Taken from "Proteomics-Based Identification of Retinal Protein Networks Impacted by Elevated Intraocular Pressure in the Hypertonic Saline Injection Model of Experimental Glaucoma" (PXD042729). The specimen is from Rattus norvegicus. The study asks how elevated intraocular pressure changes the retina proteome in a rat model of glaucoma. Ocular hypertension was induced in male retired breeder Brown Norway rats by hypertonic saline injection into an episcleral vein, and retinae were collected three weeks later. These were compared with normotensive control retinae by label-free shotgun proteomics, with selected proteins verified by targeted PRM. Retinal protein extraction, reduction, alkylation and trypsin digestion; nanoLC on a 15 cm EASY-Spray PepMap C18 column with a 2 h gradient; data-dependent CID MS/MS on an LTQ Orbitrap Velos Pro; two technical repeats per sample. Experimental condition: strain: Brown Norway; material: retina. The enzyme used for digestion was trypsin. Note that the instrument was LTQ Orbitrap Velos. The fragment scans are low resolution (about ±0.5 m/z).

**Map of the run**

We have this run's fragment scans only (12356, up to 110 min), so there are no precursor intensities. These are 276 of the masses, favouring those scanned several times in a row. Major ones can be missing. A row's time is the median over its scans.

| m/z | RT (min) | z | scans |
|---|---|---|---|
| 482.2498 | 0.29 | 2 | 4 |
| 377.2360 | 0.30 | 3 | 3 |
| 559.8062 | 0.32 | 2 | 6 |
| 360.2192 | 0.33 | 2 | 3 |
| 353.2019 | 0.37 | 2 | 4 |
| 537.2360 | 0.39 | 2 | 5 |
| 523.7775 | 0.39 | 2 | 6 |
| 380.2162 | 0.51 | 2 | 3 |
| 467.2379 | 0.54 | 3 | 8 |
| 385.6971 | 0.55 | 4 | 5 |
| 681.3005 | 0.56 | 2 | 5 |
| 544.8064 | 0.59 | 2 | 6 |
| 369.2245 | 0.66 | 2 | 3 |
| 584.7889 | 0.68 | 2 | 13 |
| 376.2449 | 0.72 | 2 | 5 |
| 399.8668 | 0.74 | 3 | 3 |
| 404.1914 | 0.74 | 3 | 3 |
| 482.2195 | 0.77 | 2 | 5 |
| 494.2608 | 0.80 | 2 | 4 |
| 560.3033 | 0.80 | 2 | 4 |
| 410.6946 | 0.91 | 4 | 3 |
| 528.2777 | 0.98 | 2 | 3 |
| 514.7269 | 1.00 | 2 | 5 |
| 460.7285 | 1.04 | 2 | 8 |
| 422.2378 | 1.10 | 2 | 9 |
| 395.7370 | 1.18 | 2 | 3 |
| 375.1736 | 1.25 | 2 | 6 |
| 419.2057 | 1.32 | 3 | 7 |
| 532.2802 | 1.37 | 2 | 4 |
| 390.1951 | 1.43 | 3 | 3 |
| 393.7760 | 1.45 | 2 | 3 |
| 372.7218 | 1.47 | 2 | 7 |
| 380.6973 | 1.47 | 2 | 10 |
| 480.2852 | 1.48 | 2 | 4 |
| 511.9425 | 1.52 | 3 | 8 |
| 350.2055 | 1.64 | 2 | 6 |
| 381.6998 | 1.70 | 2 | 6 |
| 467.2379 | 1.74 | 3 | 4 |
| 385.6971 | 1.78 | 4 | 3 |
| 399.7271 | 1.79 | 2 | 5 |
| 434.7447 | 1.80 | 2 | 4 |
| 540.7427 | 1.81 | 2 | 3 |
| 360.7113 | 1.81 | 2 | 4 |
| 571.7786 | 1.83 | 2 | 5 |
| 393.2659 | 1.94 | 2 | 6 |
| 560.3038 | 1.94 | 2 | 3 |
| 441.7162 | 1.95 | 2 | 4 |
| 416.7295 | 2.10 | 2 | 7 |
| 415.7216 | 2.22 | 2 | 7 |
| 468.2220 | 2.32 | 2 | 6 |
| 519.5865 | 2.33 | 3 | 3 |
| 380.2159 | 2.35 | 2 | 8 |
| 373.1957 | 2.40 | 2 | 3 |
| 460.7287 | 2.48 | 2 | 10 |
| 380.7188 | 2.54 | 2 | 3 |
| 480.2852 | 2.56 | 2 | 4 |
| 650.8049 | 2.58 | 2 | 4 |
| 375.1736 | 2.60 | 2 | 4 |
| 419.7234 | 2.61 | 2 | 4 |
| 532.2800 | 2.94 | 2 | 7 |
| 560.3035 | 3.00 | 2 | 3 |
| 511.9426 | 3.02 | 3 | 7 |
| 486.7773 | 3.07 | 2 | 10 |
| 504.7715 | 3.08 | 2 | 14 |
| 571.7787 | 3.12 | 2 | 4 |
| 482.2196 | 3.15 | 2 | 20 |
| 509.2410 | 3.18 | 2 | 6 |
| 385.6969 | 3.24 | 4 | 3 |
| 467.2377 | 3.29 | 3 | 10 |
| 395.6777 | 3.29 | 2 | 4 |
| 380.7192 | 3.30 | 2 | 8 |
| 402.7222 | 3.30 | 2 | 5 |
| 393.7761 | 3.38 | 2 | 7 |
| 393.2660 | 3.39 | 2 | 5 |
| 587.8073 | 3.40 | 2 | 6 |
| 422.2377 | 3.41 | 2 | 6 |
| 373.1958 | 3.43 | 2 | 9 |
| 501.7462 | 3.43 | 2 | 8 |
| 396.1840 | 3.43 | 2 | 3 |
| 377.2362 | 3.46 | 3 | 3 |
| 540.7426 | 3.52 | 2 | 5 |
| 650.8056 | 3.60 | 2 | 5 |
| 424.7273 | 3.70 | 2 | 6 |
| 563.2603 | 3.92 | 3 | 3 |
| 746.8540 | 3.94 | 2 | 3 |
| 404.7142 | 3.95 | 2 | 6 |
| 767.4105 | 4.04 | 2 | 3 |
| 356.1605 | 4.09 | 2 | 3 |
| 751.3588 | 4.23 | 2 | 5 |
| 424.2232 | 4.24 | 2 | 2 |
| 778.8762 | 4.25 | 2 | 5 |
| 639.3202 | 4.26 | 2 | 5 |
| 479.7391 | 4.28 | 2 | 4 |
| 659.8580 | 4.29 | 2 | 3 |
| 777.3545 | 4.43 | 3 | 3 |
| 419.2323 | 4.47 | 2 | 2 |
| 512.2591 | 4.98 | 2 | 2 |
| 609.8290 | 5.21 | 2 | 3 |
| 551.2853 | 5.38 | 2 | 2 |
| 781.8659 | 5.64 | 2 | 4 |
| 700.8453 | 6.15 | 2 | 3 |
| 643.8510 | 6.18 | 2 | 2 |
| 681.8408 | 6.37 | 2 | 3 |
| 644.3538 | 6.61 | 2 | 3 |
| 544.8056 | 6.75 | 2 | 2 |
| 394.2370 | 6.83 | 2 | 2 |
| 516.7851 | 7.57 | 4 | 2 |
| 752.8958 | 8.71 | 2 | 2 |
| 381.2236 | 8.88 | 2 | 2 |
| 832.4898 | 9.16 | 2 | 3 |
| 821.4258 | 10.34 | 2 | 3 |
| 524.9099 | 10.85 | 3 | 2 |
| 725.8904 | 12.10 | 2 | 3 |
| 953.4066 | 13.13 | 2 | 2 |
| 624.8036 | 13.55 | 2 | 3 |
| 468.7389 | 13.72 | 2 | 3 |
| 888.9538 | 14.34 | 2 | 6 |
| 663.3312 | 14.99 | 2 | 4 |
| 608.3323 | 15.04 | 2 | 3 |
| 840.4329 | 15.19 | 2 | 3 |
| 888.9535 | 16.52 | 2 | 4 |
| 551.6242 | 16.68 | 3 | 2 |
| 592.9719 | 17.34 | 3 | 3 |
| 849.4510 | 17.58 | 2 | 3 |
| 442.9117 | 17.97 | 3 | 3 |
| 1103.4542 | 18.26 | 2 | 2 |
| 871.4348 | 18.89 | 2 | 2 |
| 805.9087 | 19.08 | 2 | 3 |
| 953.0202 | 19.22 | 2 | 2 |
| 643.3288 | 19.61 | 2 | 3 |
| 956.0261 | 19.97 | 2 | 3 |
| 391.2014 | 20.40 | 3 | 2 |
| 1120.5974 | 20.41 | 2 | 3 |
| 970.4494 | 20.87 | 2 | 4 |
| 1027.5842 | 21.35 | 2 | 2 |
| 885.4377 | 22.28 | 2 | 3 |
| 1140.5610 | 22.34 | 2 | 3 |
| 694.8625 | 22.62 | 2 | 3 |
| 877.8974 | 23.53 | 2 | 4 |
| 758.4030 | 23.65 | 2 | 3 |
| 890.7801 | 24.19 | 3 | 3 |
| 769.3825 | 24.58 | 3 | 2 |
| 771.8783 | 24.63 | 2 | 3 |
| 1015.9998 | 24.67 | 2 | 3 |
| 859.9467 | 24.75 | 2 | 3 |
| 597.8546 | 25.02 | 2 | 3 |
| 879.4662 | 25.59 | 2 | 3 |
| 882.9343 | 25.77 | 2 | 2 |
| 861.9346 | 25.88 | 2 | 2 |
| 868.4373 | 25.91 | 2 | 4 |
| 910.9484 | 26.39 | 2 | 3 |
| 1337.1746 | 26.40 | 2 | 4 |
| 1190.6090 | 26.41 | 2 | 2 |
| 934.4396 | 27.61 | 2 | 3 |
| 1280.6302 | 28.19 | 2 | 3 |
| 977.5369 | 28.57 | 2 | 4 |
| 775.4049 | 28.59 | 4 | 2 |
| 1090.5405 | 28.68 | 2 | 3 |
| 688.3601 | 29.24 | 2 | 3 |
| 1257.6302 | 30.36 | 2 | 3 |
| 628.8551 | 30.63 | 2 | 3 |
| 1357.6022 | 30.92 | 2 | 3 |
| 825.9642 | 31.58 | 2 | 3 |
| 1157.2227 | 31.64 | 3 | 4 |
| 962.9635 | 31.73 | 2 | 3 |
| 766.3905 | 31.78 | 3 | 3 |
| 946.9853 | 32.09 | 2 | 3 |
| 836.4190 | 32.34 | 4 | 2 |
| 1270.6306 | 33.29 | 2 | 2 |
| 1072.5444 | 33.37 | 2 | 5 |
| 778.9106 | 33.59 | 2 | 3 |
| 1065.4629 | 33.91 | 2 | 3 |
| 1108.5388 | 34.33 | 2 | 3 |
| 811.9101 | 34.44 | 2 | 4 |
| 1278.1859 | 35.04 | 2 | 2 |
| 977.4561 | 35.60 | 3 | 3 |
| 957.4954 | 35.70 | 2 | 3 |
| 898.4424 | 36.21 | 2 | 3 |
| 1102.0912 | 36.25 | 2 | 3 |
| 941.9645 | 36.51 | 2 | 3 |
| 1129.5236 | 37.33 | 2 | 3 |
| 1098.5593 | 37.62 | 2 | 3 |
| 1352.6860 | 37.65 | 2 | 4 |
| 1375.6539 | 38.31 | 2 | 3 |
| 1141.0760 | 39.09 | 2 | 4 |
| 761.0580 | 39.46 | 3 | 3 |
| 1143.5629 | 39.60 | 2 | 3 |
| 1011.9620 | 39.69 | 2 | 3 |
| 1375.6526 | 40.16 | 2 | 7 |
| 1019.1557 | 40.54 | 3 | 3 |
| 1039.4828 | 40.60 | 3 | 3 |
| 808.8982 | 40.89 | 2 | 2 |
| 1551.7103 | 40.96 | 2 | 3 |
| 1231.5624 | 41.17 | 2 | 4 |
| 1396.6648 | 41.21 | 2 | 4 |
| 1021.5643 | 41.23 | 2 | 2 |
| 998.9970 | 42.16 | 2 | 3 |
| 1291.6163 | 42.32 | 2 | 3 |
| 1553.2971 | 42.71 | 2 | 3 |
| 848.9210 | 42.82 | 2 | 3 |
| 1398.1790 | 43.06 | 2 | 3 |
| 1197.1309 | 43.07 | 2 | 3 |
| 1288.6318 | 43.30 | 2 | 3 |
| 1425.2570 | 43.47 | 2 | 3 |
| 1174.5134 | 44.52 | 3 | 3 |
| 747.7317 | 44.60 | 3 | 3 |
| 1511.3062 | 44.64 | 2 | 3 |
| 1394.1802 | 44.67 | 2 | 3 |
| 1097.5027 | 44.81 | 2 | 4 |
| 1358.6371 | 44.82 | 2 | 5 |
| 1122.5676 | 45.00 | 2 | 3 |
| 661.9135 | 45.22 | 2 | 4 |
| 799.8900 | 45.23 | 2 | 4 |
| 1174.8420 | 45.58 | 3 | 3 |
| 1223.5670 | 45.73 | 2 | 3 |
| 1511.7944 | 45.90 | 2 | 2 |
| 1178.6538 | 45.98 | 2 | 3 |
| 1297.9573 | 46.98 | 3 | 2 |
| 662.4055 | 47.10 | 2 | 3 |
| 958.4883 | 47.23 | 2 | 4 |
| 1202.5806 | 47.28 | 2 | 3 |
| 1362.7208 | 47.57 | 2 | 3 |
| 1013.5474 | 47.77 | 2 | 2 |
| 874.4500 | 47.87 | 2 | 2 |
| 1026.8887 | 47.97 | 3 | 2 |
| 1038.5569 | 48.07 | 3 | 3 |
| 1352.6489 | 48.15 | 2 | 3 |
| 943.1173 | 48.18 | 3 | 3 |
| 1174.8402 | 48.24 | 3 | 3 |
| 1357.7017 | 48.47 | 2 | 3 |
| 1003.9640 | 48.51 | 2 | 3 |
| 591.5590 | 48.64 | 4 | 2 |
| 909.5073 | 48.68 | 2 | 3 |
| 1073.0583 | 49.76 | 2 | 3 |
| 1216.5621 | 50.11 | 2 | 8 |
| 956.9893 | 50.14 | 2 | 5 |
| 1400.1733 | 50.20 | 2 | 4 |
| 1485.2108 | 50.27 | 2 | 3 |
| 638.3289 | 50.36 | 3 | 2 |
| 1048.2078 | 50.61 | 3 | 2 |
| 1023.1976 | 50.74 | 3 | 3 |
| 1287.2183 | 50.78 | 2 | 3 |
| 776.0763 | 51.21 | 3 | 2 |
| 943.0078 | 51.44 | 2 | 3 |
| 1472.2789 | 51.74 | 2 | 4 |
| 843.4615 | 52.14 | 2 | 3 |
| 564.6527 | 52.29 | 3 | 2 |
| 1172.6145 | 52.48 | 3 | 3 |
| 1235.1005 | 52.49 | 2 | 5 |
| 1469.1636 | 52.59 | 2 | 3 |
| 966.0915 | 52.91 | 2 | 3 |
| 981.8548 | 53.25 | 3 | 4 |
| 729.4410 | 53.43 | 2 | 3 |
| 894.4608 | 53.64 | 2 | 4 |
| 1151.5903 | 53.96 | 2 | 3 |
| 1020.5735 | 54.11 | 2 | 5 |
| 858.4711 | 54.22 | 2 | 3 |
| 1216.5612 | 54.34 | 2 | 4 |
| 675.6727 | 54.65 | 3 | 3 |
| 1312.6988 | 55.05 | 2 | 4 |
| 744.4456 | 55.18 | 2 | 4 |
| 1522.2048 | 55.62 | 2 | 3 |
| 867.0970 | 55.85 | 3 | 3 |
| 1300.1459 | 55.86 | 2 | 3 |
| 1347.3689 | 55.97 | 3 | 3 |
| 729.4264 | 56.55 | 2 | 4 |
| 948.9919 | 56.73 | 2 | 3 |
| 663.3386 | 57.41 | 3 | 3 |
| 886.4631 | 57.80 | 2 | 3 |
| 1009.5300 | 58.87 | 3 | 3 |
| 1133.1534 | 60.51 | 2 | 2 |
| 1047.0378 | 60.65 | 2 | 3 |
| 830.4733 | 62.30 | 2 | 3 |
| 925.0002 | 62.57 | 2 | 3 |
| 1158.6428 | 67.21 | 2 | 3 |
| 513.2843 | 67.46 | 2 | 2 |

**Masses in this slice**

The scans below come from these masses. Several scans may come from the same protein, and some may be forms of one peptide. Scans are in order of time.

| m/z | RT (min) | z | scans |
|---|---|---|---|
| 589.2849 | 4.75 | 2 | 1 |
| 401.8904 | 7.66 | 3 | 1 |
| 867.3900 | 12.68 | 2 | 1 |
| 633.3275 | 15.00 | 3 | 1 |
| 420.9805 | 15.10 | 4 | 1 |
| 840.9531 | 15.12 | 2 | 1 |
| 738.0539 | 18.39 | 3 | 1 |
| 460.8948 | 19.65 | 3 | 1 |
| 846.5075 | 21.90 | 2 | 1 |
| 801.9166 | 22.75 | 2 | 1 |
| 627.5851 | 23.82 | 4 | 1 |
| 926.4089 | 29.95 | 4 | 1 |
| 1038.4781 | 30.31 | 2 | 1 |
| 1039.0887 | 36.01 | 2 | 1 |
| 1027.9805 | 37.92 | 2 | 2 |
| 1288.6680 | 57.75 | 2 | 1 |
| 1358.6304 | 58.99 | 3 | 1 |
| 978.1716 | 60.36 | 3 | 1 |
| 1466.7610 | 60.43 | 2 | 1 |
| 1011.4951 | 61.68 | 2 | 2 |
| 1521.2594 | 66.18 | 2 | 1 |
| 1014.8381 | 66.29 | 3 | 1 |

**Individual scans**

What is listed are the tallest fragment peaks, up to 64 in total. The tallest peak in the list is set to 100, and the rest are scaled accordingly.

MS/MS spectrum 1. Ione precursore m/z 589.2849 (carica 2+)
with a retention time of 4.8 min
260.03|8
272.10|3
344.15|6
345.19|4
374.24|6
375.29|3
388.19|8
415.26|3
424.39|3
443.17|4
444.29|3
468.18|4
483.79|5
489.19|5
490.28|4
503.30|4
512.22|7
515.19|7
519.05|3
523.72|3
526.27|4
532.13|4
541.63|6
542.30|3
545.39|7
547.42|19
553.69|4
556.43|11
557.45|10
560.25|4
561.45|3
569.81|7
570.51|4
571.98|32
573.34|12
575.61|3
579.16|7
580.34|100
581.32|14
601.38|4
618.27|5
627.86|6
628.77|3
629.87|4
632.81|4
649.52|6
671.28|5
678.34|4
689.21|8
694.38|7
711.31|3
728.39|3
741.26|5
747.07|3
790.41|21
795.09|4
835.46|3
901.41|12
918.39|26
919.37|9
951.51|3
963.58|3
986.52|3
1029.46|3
Marked peaks: b2 260.03, b3 388.19, b4 489.19, b5-H2O 542.30, b5 560.25, precursor-H2O^2+ 580.34, y5 618.27, y6 689.21, y7 790.41, y8-NH3 901.41, y8 918.39, y8 isotope 919.37, y9-NH3 1029.46
Best hit: MQQTAQDTVR
Match confidence: 0.99
From: RCG57728, isoform CRA_a (Bbip1, A6JHW9)

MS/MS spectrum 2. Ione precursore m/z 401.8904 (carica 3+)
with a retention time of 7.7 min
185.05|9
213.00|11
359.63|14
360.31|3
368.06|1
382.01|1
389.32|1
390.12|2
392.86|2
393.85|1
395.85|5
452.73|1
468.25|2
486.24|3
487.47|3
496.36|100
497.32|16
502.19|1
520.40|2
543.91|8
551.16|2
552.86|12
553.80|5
Marked peaks: a2 185.05, b2 213.00, y7^2+ 359.63, precursor-H2O^3+ 395.85, y9^2+ 496.36, y10-H2O^2+ 543.91, y10^2+ 552.86
Best hit: VLNC(+57.02)GLGTTIR
Match confidence: 0.99
From: Propionyl-CoA carboxylase beta chain, mitochondrial (Pccb, P07633)

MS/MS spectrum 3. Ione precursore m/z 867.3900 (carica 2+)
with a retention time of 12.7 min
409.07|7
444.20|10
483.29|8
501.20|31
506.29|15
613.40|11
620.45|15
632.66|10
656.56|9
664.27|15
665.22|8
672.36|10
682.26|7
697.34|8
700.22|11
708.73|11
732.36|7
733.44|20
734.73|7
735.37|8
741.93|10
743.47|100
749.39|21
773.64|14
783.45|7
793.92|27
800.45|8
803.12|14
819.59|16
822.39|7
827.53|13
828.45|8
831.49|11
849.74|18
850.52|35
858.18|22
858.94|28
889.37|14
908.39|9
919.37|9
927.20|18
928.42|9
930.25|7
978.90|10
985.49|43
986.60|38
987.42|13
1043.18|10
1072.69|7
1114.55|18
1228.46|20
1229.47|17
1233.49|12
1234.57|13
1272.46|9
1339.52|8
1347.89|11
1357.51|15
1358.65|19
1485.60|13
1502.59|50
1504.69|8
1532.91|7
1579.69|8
Marked peaks: y4 444.20, y5-H2O 483.29, y5 501.20, b4 506.29, b5 620.45, y6 664.27, y6 isotope 665.22, b6-NH3 732.36, y13^2+ 743.47, b6 749.39, y14^2+ 793.92, y7 827.53, y7 isotope 828.45, b8-H2O 889.37, y9 985.49, y10 1114.55, y11 1228.46, y11 isotope 1229.47, b10 1233.49, b11-H2O 1272.46, y12-H2O 1339.52, y12 1357.51, y13 or b13-NH3 1485.60, b13 1502.59
Best hit: FTKENEGTYYGPDGR
Match confidence: 0.99
From: Ceruloplasmin (Cp, P13635)

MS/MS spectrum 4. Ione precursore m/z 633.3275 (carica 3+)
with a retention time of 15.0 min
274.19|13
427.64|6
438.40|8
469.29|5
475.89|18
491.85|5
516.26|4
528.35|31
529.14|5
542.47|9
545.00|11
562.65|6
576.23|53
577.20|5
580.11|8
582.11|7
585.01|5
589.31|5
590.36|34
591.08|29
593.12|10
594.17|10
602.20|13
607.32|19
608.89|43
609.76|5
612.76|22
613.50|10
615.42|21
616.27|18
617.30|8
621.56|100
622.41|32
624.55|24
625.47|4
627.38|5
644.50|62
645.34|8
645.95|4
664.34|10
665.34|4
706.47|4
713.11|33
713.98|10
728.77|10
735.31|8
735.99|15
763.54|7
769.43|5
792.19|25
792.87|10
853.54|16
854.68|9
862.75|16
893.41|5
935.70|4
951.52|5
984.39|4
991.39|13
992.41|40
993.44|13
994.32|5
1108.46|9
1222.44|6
Marked peaks: y4 528.35, b5 542.47, y10^2+ 593.12, b12-H2O^2+ or y11-H2O^2+ 612.76, b12^2+ or y11^2+ 621.56, precursor-H2O^3+ 627.38, b7 713.11, b7 isotope 713.98, y13^2+ 735.31, b16-H2O^2+ 853.54, b16^2+ 862.75
Best hit: LGEEINGEALESQQKPR
Match confidence: 0.95
From: Exonuclease 3'-5' domain-containing protein 2 (Exd2, B2GUW4)

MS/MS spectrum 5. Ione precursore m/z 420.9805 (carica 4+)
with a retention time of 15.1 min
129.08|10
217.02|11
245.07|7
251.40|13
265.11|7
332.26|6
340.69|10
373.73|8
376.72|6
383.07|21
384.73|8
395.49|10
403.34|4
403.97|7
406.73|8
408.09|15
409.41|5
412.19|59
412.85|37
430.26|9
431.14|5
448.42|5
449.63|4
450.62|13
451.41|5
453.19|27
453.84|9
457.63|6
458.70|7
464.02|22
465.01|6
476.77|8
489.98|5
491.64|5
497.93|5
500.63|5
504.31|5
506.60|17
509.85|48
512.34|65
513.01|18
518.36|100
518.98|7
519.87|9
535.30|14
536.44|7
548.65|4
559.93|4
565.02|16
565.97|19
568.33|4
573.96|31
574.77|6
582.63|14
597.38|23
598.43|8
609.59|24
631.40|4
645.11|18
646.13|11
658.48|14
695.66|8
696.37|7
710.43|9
Marked peaks: y1-H2O 129.08, y7^2+ 453.19, y8^2+ 509.85, b13^3+ 512.34, y4 518.36, b5 535.30, b5 isotope 536.44, y9^2+ 573.96, b10^2+ 582.63, y10^2+ 609.59, y11^2+ 645.11
Best hit: KYTAAQLHLHWGQK
Match confidence: 0.99
From: carbonic anhydrase (Ca14, A0A8I6AHH2)

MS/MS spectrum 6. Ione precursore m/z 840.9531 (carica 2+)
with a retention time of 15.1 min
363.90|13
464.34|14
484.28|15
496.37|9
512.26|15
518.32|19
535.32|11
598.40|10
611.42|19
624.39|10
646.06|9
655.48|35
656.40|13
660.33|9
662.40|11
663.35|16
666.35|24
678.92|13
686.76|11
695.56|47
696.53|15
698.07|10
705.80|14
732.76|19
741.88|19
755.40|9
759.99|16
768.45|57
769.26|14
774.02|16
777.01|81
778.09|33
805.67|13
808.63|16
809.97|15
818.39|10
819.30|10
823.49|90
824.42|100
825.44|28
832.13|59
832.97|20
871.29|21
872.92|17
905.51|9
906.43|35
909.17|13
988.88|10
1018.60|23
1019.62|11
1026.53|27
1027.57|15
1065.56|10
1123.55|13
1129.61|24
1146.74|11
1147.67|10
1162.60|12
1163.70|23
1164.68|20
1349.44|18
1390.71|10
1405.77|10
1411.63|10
Marked peaks: b4 464.34, y4 or b5-NH3 518.32, b5 535.32, y5 655.48, y5 isotope 656.40, b6 663.35, y12^2+ 695.56, y6 768.45, y6 isotope 769.26, y13^2+ 777.01, precursor-H2O^2+ 832.13, y7 905.51, y8 1018.60, y8 isotope 1019.62, b9 1026.53, b9 isotope 1027.57, y9-NH3 1129.61, y9 1146.74, y9 isotope 1147.67, b10 1163.70, b10 isotope 1164.68
Best hit: KYTAAQLHLHWGQK
Match confidence: 0.99
From: carbonic anhydrase (Ca14, A0A8I6AHH2)

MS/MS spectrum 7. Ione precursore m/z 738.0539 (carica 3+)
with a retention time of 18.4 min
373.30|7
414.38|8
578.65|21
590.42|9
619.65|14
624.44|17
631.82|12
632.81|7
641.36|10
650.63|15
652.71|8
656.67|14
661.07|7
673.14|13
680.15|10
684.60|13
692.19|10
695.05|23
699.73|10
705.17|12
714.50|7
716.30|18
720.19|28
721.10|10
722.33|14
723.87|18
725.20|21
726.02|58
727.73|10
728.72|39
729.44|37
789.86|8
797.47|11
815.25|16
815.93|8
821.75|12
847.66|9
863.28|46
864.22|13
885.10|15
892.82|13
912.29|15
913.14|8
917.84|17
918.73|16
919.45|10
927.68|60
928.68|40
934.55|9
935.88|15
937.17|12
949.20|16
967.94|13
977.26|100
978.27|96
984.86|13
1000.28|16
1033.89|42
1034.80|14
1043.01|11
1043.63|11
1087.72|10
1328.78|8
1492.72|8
Marked peaks: y4 414.38, b18^3+ 656.67, y15^2+ 797.47, b14^2+ 815.25, y16^2+ 863.28, y17^2+ 927.68, y9-NH3 934.55, b17^2+ 935.88, y18^2+ 977.26, b19^2+ 1033.89
Best hit: MKVEMEQGLSKETHAVAPVK
Match confidence: 0.90
From: Hexokinase-2 (Hk2, P27881)

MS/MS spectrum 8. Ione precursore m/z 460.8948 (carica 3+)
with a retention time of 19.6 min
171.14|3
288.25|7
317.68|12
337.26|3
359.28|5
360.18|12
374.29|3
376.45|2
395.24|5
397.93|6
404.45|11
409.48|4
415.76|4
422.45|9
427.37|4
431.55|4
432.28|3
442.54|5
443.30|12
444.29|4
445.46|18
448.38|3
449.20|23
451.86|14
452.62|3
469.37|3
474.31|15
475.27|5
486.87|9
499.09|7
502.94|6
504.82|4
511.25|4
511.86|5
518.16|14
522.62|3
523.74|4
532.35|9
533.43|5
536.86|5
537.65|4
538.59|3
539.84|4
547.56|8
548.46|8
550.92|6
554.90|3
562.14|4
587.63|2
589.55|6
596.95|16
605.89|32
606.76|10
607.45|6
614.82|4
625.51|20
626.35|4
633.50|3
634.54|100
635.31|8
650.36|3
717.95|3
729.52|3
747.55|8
Marked peaks: b2 171.14, y2 288.25, y5^2+ 317.68, y10^3+ 404.45, b8-H2O^2+ or y8-H2O^2+ 445.46, y4 or b4 474.31, y9^2+ 532.35, b10^2+ 547.56, b5 589.55, y10-H2O^2+ 596.95, y10^2+ 605.89, y11-H2O^2+ 625.51, y11^2+ or y5 634.54, b7 747.55
Best hit: LGFRDGTC(+57.02)DALR
Match confidence: 0.99
From: Rhodopsin kinase GRK1 (Grk1, Q63651)

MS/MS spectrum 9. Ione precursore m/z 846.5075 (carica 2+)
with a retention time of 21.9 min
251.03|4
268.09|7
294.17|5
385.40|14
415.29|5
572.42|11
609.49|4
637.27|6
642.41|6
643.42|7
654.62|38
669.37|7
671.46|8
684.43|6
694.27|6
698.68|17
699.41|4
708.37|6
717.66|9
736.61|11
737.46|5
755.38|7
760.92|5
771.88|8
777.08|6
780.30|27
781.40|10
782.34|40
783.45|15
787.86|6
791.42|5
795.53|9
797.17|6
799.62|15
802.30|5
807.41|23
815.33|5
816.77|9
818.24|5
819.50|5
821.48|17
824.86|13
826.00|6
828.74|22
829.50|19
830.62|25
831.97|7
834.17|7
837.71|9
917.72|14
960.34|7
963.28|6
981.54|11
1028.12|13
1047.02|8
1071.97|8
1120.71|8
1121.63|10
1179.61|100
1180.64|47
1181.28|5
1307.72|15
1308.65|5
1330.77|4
Marked peaks: b3-H2O 268.09, b4 385.40, y5 572.42, y12^2+ 654.62, y6 671.46, b7-NH3 694.27, b8-NH3 791.42, precursor-H2O^2+ 837.71, y9 981.54, b11 1120.71, y11 1179.61, y11 isotope 1180.64, y12 1307.72, y12 isotope 1308.65, b13 1330.77
Best hit: ATLVKPTPVNVPISQK
Match confidence: 0.99
From: Programmed cell death 6-interacting protein (Pdcd6ip, Q9QZA2)

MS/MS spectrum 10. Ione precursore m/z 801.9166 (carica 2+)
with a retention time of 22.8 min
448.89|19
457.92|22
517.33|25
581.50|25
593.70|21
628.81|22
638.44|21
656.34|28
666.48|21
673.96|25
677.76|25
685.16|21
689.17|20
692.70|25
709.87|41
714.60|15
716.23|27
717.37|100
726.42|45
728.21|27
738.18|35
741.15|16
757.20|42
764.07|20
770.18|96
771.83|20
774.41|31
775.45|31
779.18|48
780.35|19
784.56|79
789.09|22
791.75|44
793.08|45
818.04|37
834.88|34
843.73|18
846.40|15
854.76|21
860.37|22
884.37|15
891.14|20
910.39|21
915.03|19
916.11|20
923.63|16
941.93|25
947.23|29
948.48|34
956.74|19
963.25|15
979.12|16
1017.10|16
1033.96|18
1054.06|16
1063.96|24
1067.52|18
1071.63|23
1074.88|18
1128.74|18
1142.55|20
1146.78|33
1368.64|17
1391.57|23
Marked peaks: b6 656.34, y11^2+ 709.87, b7 770.18, precursor-H2O^2+ 793.08, y7 947.23
Best hit: ALDGLWNRHHVER
Match confidence: 0.95
From: GDH/6PGL endoplasmic bifunctional protein (H6pd, A6IUC4)

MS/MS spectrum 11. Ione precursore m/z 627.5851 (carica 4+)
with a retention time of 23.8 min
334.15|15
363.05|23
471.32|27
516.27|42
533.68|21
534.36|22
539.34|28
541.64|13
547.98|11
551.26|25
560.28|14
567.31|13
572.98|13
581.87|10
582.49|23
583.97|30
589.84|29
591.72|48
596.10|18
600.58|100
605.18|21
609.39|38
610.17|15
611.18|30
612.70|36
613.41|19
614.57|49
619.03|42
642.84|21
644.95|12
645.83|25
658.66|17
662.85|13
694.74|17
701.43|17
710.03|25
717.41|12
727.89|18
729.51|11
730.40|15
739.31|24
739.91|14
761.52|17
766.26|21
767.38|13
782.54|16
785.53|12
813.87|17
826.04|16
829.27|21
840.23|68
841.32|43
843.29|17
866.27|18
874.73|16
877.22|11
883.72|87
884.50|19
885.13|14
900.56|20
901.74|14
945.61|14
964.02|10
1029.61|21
Marked peaks: y5 or b5 471.32, y14^2+ 612.70, b14^2+ 642.84, y15^2+ 662.85, y18^2+ 785.53, y10 883.72
Best hit: APKSSPTATPSTGTAATPGKVAGAGAPR
Match confidence: 0.90
From: EPH-related receptor tyrosine kinase ligand 7 (Efna5, A0ABK0LCC2)

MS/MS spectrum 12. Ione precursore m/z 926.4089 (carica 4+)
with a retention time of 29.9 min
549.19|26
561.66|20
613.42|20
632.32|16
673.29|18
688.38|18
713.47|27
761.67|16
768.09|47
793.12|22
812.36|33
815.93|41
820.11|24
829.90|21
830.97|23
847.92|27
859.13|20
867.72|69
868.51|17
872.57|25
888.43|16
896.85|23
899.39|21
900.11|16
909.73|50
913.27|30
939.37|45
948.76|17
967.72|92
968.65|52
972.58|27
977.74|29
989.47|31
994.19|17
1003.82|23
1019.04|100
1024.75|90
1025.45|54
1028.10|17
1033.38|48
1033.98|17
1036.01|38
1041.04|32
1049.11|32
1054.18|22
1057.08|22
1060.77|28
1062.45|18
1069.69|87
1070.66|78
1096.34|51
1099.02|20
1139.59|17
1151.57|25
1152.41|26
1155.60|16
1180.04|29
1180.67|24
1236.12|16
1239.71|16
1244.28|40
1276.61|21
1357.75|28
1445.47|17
Marked peaks: b7 632.32, y20^3+ 713.47, y21^3+ 768.09, y23^3+ 829.90, y15^2+ 830.97, y24^3+ 872.57, y16^2+ 888.43, y17^2+ 939.37, y26^3+ 948.76, y18^2+ 967.72, b10 989.47, y28^3+ 1024.75, y19^2+ 1041.04, y20^2+ 1069.69, y30^3+ 1096.34, y11-H2O 1180.67, y23^2+ 1244.28, y25^2+ 1357.75, b28^2+ 1445.47
Best hit: QGSGSSQPMEVQEGYGFGTDDPYSSAEPHVSGMKR
Match confidence: 0.90
From: Transcription intermediary factor 1-beta (Trim28, O08629)

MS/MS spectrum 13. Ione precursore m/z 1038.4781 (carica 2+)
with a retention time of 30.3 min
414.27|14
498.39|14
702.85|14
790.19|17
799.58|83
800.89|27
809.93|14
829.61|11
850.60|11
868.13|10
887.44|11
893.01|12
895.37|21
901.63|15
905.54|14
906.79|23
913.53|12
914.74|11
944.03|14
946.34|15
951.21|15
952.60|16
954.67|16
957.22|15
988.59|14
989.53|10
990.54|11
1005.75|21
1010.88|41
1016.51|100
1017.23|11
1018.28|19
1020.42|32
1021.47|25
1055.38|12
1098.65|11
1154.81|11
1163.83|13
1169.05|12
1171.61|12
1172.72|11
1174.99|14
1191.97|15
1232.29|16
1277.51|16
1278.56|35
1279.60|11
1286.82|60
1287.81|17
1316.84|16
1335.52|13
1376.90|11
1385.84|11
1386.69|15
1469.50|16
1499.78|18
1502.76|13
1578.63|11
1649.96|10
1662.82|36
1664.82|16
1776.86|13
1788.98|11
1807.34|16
Marked peaks: b3 414.27, y4 498.39, b13^2+ or b6 790.19, y7 799.58, b7-H2O 887.44, b7 905.54, y8 913.53, y16^2+ 957.22, b8-H2O 1016.51, y10 1171.61, y10 isotope 1172.72, b10 1277.51, y11 1286.82, y11 isotope 1287.81, y12 1385.84, y13 1499.78, b13 1578.63, y14 1662.82
Best hit: YHIYNVDEENPGFPEPR
Match confidence: 0.99
From: Rhodopsin kinase GRK1 (Grk1, Q63651)

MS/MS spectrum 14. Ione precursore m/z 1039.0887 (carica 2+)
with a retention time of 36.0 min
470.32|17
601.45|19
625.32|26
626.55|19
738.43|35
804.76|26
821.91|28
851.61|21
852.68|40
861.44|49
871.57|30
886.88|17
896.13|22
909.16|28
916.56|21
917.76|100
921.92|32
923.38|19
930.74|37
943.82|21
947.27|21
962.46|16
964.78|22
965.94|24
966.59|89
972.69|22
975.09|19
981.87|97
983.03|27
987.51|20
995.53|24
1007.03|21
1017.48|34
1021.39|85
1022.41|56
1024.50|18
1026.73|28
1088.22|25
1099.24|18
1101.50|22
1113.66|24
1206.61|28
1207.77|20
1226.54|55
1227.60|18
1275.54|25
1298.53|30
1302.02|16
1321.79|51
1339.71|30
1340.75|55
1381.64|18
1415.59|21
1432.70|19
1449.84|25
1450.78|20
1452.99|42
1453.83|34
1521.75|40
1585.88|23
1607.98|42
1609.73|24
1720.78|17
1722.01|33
Marked peaks: b4 470.32, y6 625.32, y7 738.43, y15^2+ 804.76, y8 851.61, y16^2+ 861.44, b8 871.57, y17^2+ 917.76, b17^2+ 930.74, y9 964.78, y18^2+ 981.87, b10 1113.66, y11 1206.61, y11 isotope 1207.77, b11 1226.54, b11 isotope 1227.60, y12 1321.79, b12 1339.71, y13 1449.84, y13 isotope 1450.78, b13 1452.99, b13 isotope 1453.83, y15 1607.98, y16 1720.78
Best hit: DKLLSAQDEILLLHQAAAK
Match confidence: 0.99
From: Sarcolemmal membrane-associated protein (Slmap, P0C219)

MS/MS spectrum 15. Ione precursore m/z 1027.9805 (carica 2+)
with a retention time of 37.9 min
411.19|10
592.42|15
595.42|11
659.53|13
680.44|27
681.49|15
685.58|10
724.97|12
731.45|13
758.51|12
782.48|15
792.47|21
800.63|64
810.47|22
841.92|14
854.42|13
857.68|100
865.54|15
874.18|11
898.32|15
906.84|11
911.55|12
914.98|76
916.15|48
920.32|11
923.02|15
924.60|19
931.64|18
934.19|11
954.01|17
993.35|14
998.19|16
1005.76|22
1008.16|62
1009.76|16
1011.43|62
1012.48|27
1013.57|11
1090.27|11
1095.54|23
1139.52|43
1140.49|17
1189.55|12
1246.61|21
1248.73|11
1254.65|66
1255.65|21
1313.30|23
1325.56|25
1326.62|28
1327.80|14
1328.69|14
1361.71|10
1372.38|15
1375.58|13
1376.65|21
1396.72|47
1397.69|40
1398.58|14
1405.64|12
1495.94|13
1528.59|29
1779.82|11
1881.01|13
Marked peaks: b6 659.53, y5 680.44, y5 isotope 681.49, y6-NH3 792.47, y15^2+ 857.68, b9-H2O 898.32, y16^2+ 914.98, y7 924.60, y8 1011.43, y8 isotope 1012.48, y9 1139.52, y9 isotope 1140.49, b12 1246.61, y10 1254.65, y10 isotope 1255.65, y11 1325.56, b13 1375.58, y12 1396.72, y12 isotope 1397.69, b16 1779.82, b17 1881.01
Best hit: LLDDAMAADKSDEWFATR
Match confidence: 0.99
From: Glyoxalase domain-containing protein 4 (Glod4, Q5I0D1)

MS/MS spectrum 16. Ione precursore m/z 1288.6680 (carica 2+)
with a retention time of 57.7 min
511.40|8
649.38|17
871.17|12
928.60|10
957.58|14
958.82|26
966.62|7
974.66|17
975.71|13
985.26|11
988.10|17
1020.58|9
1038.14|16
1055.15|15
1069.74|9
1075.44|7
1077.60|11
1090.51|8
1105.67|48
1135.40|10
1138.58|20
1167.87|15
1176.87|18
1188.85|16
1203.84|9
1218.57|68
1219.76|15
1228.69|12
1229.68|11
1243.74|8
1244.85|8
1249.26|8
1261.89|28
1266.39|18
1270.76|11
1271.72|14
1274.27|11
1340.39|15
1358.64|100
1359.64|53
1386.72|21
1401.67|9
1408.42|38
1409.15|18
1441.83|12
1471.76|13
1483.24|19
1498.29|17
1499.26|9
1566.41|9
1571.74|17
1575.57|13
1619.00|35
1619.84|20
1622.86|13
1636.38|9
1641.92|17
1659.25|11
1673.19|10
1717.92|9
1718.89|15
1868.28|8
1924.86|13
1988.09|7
Marked peaks: y9-NH3 957.58, b9 958.82, y9 974.66, y9 isotope 975.71, y19^2+ 1038.14, a10 1077.60, b10 1105.67, b11 1218.57, b11 isotope 1219.76, b12-H2O 1271.72, y13 1358.64, y13 isotope 1359.64, b13 1386.72, y14 1471.76, y15 1619.00, y15 isotope 1619.84, y16 1717.92, b19 1988.09
Best hit: TAELSPFIVFIAPTDQGAETEALR
Match confidence: 0.90
From: 55 kDa erythrocyte membrane protein (Mpp1, Q6F6B2)

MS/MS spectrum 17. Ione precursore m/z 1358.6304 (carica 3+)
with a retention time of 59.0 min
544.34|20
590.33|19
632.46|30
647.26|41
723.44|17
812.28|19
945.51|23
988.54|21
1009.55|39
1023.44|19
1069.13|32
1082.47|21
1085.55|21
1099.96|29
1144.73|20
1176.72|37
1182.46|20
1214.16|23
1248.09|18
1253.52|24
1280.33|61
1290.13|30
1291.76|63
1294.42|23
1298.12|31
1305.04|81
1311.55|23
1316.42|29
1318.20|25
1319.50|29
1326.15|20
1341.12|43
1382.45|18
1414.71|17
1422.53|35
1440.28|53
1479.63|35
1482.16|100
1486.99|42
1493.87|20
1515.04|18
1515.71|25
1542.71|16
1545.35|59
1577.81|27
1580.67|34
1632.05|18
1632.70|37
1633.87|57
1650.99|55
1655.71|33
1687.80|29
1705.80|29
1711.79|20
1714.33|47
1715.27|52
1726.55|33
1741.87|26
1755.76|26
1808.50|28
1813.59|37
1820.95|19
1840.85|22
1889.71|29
Marked peaks: b7 647.26, y6-H2O or b21-H2O^3+ 723.44, y7 812.28, y18^2+ 1082.47, y20^2+ 1182.46, y11 1294.42, b24^2+ 1298.12, b13 1311.55, y24^2+ or b26-NH3^2+ 1382.45, y13 1479.63, y27^2+ 1545.35, b30^2+ 1632.05, y30^2+ 1714.33
Best hit: MADSGGQPQLTQPGKLTEAFKYFVQGMGYMASSC(+57.02)MTR
Match confidence: 0.90
From: Protein NDRG2 (Ndrg2, Q8VBU2)

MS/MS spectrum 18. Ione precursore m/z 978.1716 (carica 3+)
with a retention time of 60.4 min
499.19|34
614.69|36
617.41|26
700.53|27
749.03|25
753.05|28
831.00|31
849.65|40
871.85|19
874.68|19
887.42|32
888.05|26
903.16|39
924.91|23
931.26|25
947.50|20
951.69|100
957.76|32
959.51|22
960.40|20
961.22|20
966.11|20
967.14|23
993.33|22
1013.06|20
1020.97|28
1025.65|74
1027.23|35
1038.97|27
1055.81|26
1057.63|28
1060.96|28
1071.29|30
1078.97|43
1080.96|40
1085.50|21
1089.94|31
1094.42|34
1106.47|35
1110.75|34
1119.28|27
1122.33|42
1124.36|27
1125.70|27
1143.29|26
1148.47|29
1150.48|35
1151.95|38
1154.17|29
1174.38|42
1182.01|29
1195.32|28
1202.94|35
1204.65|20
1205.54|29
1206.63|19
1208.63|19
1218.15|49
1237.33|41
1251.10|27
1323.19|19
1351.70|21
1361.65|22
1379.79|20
Marked peaks: y6 499.19, b6 617.41, b11 1150.48, b23^2+ 1174.38, b25-H2O^2+ 1237.33, b27^2+ 1323.19
Best hit: FSAVLVEPPPLNLPSAGLSSQELSGPGDGP
Match confidence: 0.60
From: Transcription intermediary factor 1-beta (Trim28, O08629), if the peptide is right

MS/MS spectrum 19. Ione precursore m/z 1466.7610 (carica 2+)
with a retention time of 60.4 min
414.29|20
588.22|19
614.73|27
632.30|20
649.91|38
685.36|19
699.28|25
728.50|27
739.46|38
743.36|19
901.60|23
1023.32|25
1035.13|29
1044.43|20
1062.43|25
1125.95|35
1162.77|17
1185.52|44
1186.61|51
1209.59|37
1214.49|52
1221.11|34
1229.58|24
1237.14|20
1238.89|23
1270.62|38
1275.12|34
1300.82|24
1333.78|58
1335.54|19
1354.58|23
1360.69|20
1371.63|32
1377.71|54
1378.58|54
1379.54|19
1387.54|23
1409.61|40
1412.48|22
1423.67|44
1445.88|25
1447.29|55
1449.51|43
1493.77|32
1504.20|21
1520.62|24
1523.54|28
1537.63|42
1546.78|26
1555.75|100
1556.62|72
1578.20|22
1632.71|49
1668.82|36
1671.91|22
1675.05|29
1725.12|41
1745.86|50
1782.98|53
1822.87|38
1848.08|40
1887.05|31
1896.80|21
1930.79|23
Marked peaks: y8 699.28, b7-H2O 728.50, y14 1300.82, y15-NH3 1354.58, b13-NH3 1360.69, y15 1371.63, b13 1377.71, b13 isotope 1378.58, y17 1555.75, y17 isotope 1556.62, b16 1632.71, y18 1668.82, b17-H2O 1671.91, y19 1782.98
Best hit: FSAVLVEPPPLNLPSAGLSSQELSGPGDGP
Match confidence: 0.60
From: Transcription intermediary factor 1-beta (Trim28, O08629), if the peptide is right

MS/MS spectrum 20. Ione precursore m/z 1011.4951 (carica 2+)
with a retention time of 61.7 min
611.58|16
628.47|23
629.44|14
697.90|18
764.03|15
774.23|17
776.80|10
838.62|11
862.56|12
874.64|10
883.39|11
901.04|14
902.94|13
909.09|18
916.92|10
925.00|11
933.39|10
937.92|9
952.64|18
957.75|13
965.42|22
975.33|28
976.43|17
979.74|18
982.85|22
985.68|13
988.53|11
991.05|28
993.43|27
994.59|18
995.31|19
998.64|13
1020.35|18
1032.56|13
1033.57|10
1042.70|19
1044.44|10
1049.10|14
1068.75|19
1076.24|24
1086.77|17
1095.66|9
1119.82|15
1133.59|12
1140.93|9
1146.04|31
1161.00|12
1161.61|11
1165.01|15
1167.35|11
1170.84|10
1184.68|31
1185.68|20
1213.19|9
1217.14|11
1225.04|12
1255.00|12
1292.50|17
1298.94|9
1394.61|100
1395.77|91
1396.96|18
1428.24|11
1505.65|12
Marked peaks: b5 628.47, b7 838.62, y6 883.39, y7 998.64, y9 1184.68, y9 isotope 1185.68, y11 1394.61, y11 isotope 1395.77
Best hit: WLEAQPIGEDWFLDFR
Match confidence: 0.90
From: Rhodopsin kinase GRK1 (Grk1, Q63651)

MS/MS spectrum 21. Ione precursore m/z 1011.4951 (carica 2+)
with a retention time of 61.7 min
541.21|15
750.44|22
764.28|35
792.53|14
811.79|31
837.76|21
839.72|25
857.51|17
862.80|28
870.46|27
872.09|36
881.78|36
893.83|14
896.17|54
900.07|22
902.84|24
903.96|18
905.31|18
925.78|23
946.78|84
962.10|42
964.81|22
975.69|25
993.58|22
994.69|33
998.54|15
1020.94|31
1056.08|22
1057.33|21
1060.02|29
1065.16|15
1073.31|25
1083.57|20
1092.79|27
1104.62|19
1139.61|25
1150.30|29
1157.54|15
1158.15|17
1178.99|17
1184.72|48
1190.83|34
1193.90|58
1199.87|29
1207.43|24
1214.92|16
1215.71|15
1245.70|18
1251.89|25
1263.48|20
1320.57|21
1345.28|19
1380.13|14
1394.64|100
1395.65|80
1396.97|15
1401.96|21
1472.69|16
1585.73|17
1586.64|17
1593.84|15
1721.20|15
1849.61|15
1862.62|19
Same precursor as scan 20 and at about the same time. Recurring here: scan 20's y7, y9 and y11.
Marked peaks: y7 998.54, b10 1139.61, y9 1184.72, y11 1394.64, y11 isotope 1395.65, b12 1472.69, b13 1585.73, b13 isotope 1586.64, y13 1593.84
Best hit: WLEAQPIGEDWFLDFR
Match confidence: 0.90
From: Rhodopsin kinase GRK1 (Grk1, Q63651)

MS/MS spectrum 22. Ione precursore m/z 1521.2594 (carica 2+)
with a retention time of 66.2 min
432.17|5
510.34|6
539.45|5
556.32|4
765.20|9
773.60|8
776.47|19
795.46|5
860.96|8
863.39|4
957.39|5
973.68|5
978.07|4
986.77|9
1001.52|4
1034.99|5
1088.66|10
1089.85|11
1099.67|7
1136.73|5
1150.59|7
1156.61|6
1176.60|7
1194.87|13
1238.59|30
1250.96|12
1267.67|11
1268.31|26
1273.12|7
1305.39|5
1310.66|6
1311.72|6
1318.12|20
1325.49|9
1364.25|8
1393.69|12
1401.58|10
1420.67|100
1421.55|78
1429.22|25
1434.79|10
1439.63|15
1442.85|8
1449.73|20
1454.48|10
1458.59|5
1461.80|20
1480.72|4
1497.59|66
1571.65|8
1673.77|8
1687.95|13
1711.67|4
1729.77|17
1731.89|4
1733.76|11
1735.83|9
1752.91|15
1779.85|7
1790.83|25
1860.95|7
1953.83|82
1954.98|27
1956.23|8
Marked peaks: y7 776.47, b9 973.68, y18^2+ 1034.99, b10 1088.66, y10 1150.59, y22^2+ 1273.12, y11 1310.66, y11 isotope 1311.72, y12-H2O 1439.63, y15-NH3 1711.67, b16 1731.89, y17 1953.83, y17 isotope 1954.98
Best hit: AQAILAEYLDPQGTLFC(+57.02)NFLDQGMVAR
Match confidence: 0.90
From: Rhodopsin kinase GRK1 (Grk1, Q63651)

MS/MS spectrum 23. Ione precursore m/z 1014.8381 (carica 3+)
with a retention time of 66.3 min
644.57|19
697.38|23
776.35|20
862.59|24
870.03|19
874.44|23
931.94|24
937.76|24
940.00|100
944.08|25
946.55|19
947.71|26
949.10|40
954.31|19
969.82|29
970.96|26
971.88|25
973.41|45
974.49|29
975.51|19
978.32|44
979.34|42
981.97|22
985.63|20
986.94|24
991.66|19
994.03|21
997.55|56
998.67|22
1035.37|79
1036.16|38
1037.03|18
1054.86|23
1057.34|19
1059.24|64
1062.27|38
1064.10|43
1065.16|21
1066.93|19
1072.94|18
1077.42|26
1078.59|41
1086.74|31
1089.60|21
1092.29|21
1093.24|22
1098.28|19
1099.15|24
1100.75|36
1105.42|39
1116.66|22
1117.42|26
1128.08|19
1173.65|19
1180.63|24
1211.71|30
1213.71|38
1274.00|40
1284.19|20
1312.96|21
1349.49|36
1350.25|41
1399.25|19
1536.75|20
Compared with scan 22, the neutral mass is about 0.99 Da heavier. The peaks in common include that scan's b9, y7 and y18^2+.
Marked peaks: b7 697.38, y7 776.35, b17^2+ 946.55, b9 973.41, b9 isotope 974.49, y17^2+ 978.32, y18^2+ 1035.37, b19^2+ 1077.42, y19^2+ 1092.29, y20^2+ 1173.65, y22^2+ 1274.00, b23^2+ 1284.19, b24^2+ 1349.49, b25^2+ 1399.25
Best hit: AQAILAEYLDPQGTLFC(+57.02)N(+0.98)FLDQGMVAR
Match confidence: 0.60
Other contenders: AQAILAEYLDPQ(+0.98)GTLFC(+57.02)NFLDQGMVAR (0.05)
From: Rhodopsin kinase GRK1 (Grk1, Q63651), if the peptide is right

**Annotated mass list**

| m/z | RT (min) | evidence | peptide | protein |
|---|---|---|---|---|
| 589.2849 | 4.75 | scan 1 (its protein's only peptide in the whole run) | MQQTAQDTVR | Bbip1 (rests on one peptide) |
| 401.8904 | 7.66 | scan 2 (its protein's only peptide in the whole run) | VLNC(+57.02)GLGTTIR | Pccb (rests on one peptide) |
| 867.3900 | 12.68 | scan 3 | FTKENEGTYYGPDGR | Cp |
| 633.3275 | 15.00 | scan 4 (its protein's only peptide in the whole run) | LGEEINGEALESQQKPR | Exd2 (rests on one peptide) |
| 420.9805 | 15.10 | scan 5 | KYTAAQLHLHWGQK | Ca14 |
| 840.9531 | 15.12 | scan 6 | KYTAAQLHLHWGQK | Ca14 |
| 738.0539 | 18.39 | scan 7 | MKVEMEQGLSKETHAVAPVK | Hk2 |
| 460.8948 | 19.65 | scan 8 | LGFRDGTC(+57.02)DALR | Grk1 |
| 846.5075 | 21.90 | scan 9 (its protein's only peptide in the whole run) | ATLVKPTPVNVPISQK | Pdcd6ip (rests on one peptide) |
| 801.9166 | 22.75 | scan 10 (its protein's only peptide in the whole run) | ALDGLWNRHHVER | H6pd (rests on one peptide) |
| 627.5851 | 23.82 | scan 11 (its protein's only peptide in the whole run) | APKSSPTATPSTGTAATPGKVAGAGAPR | Efna5 (rests on one peptide) |
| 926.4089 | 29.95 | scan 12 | QGSGSSQPMEVQEGYGFGTDDPYSSAEPHVSGMKR | Trim28 |
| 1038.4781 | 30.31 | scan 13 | YHIYNVDEENPGFPEPR | Grk1 |
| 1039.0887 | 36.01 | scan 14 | DKLLSAQDEILLLHQAAAK | Slmap |
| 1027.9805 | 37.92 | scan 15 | LLDDAMAADKSDEWFATR | Glod4 |
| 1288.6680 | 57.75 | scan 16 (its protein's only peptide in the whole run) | TAELSPFIVFIAPTDQGAETEALR | Mpp1 (rests on one peptide) |
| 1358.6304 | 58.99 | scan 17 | MADSGGQPQLTQPGKLTEAFKYFVQGMGYMASSC(+57.02)MTR | Ndrg2 |
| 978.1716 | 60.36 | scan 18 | FSAVLVEPPPLNLPSAGLSSQELSGPGDGP (uncertain) | Trim28, if the peptide is right |
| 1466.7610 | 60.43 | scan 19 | FSAVLVEPPPLNLPSAGLSSQELSGPGDGP (uncertain) | Trim28, if the peptide is right |
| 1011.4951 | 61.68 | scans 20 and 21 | WLEAQPIGEDWFLDFR | Grk1 |
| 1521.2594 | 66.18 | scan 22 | AQAILAEYLDPQGTLFC(+57.02)NFLDQGMVAR | Grk1 |
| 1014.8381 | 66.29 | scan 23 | AQAILAEYLDPQGTLFC(+57.02)N(+0.98)FLDQGMVAR (uncertain) | Grk1, if the peptide is right |

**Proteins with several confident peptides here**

- Scans 8, 13, 20, 21 and 22: 4 peptides of Rhodopsin kinase GRK1 (Grk1, Q63651). These scans cover residues 107-133, 179-194, 277-293 and 439-450 of its 564 residues. Scan 23 may belong here too.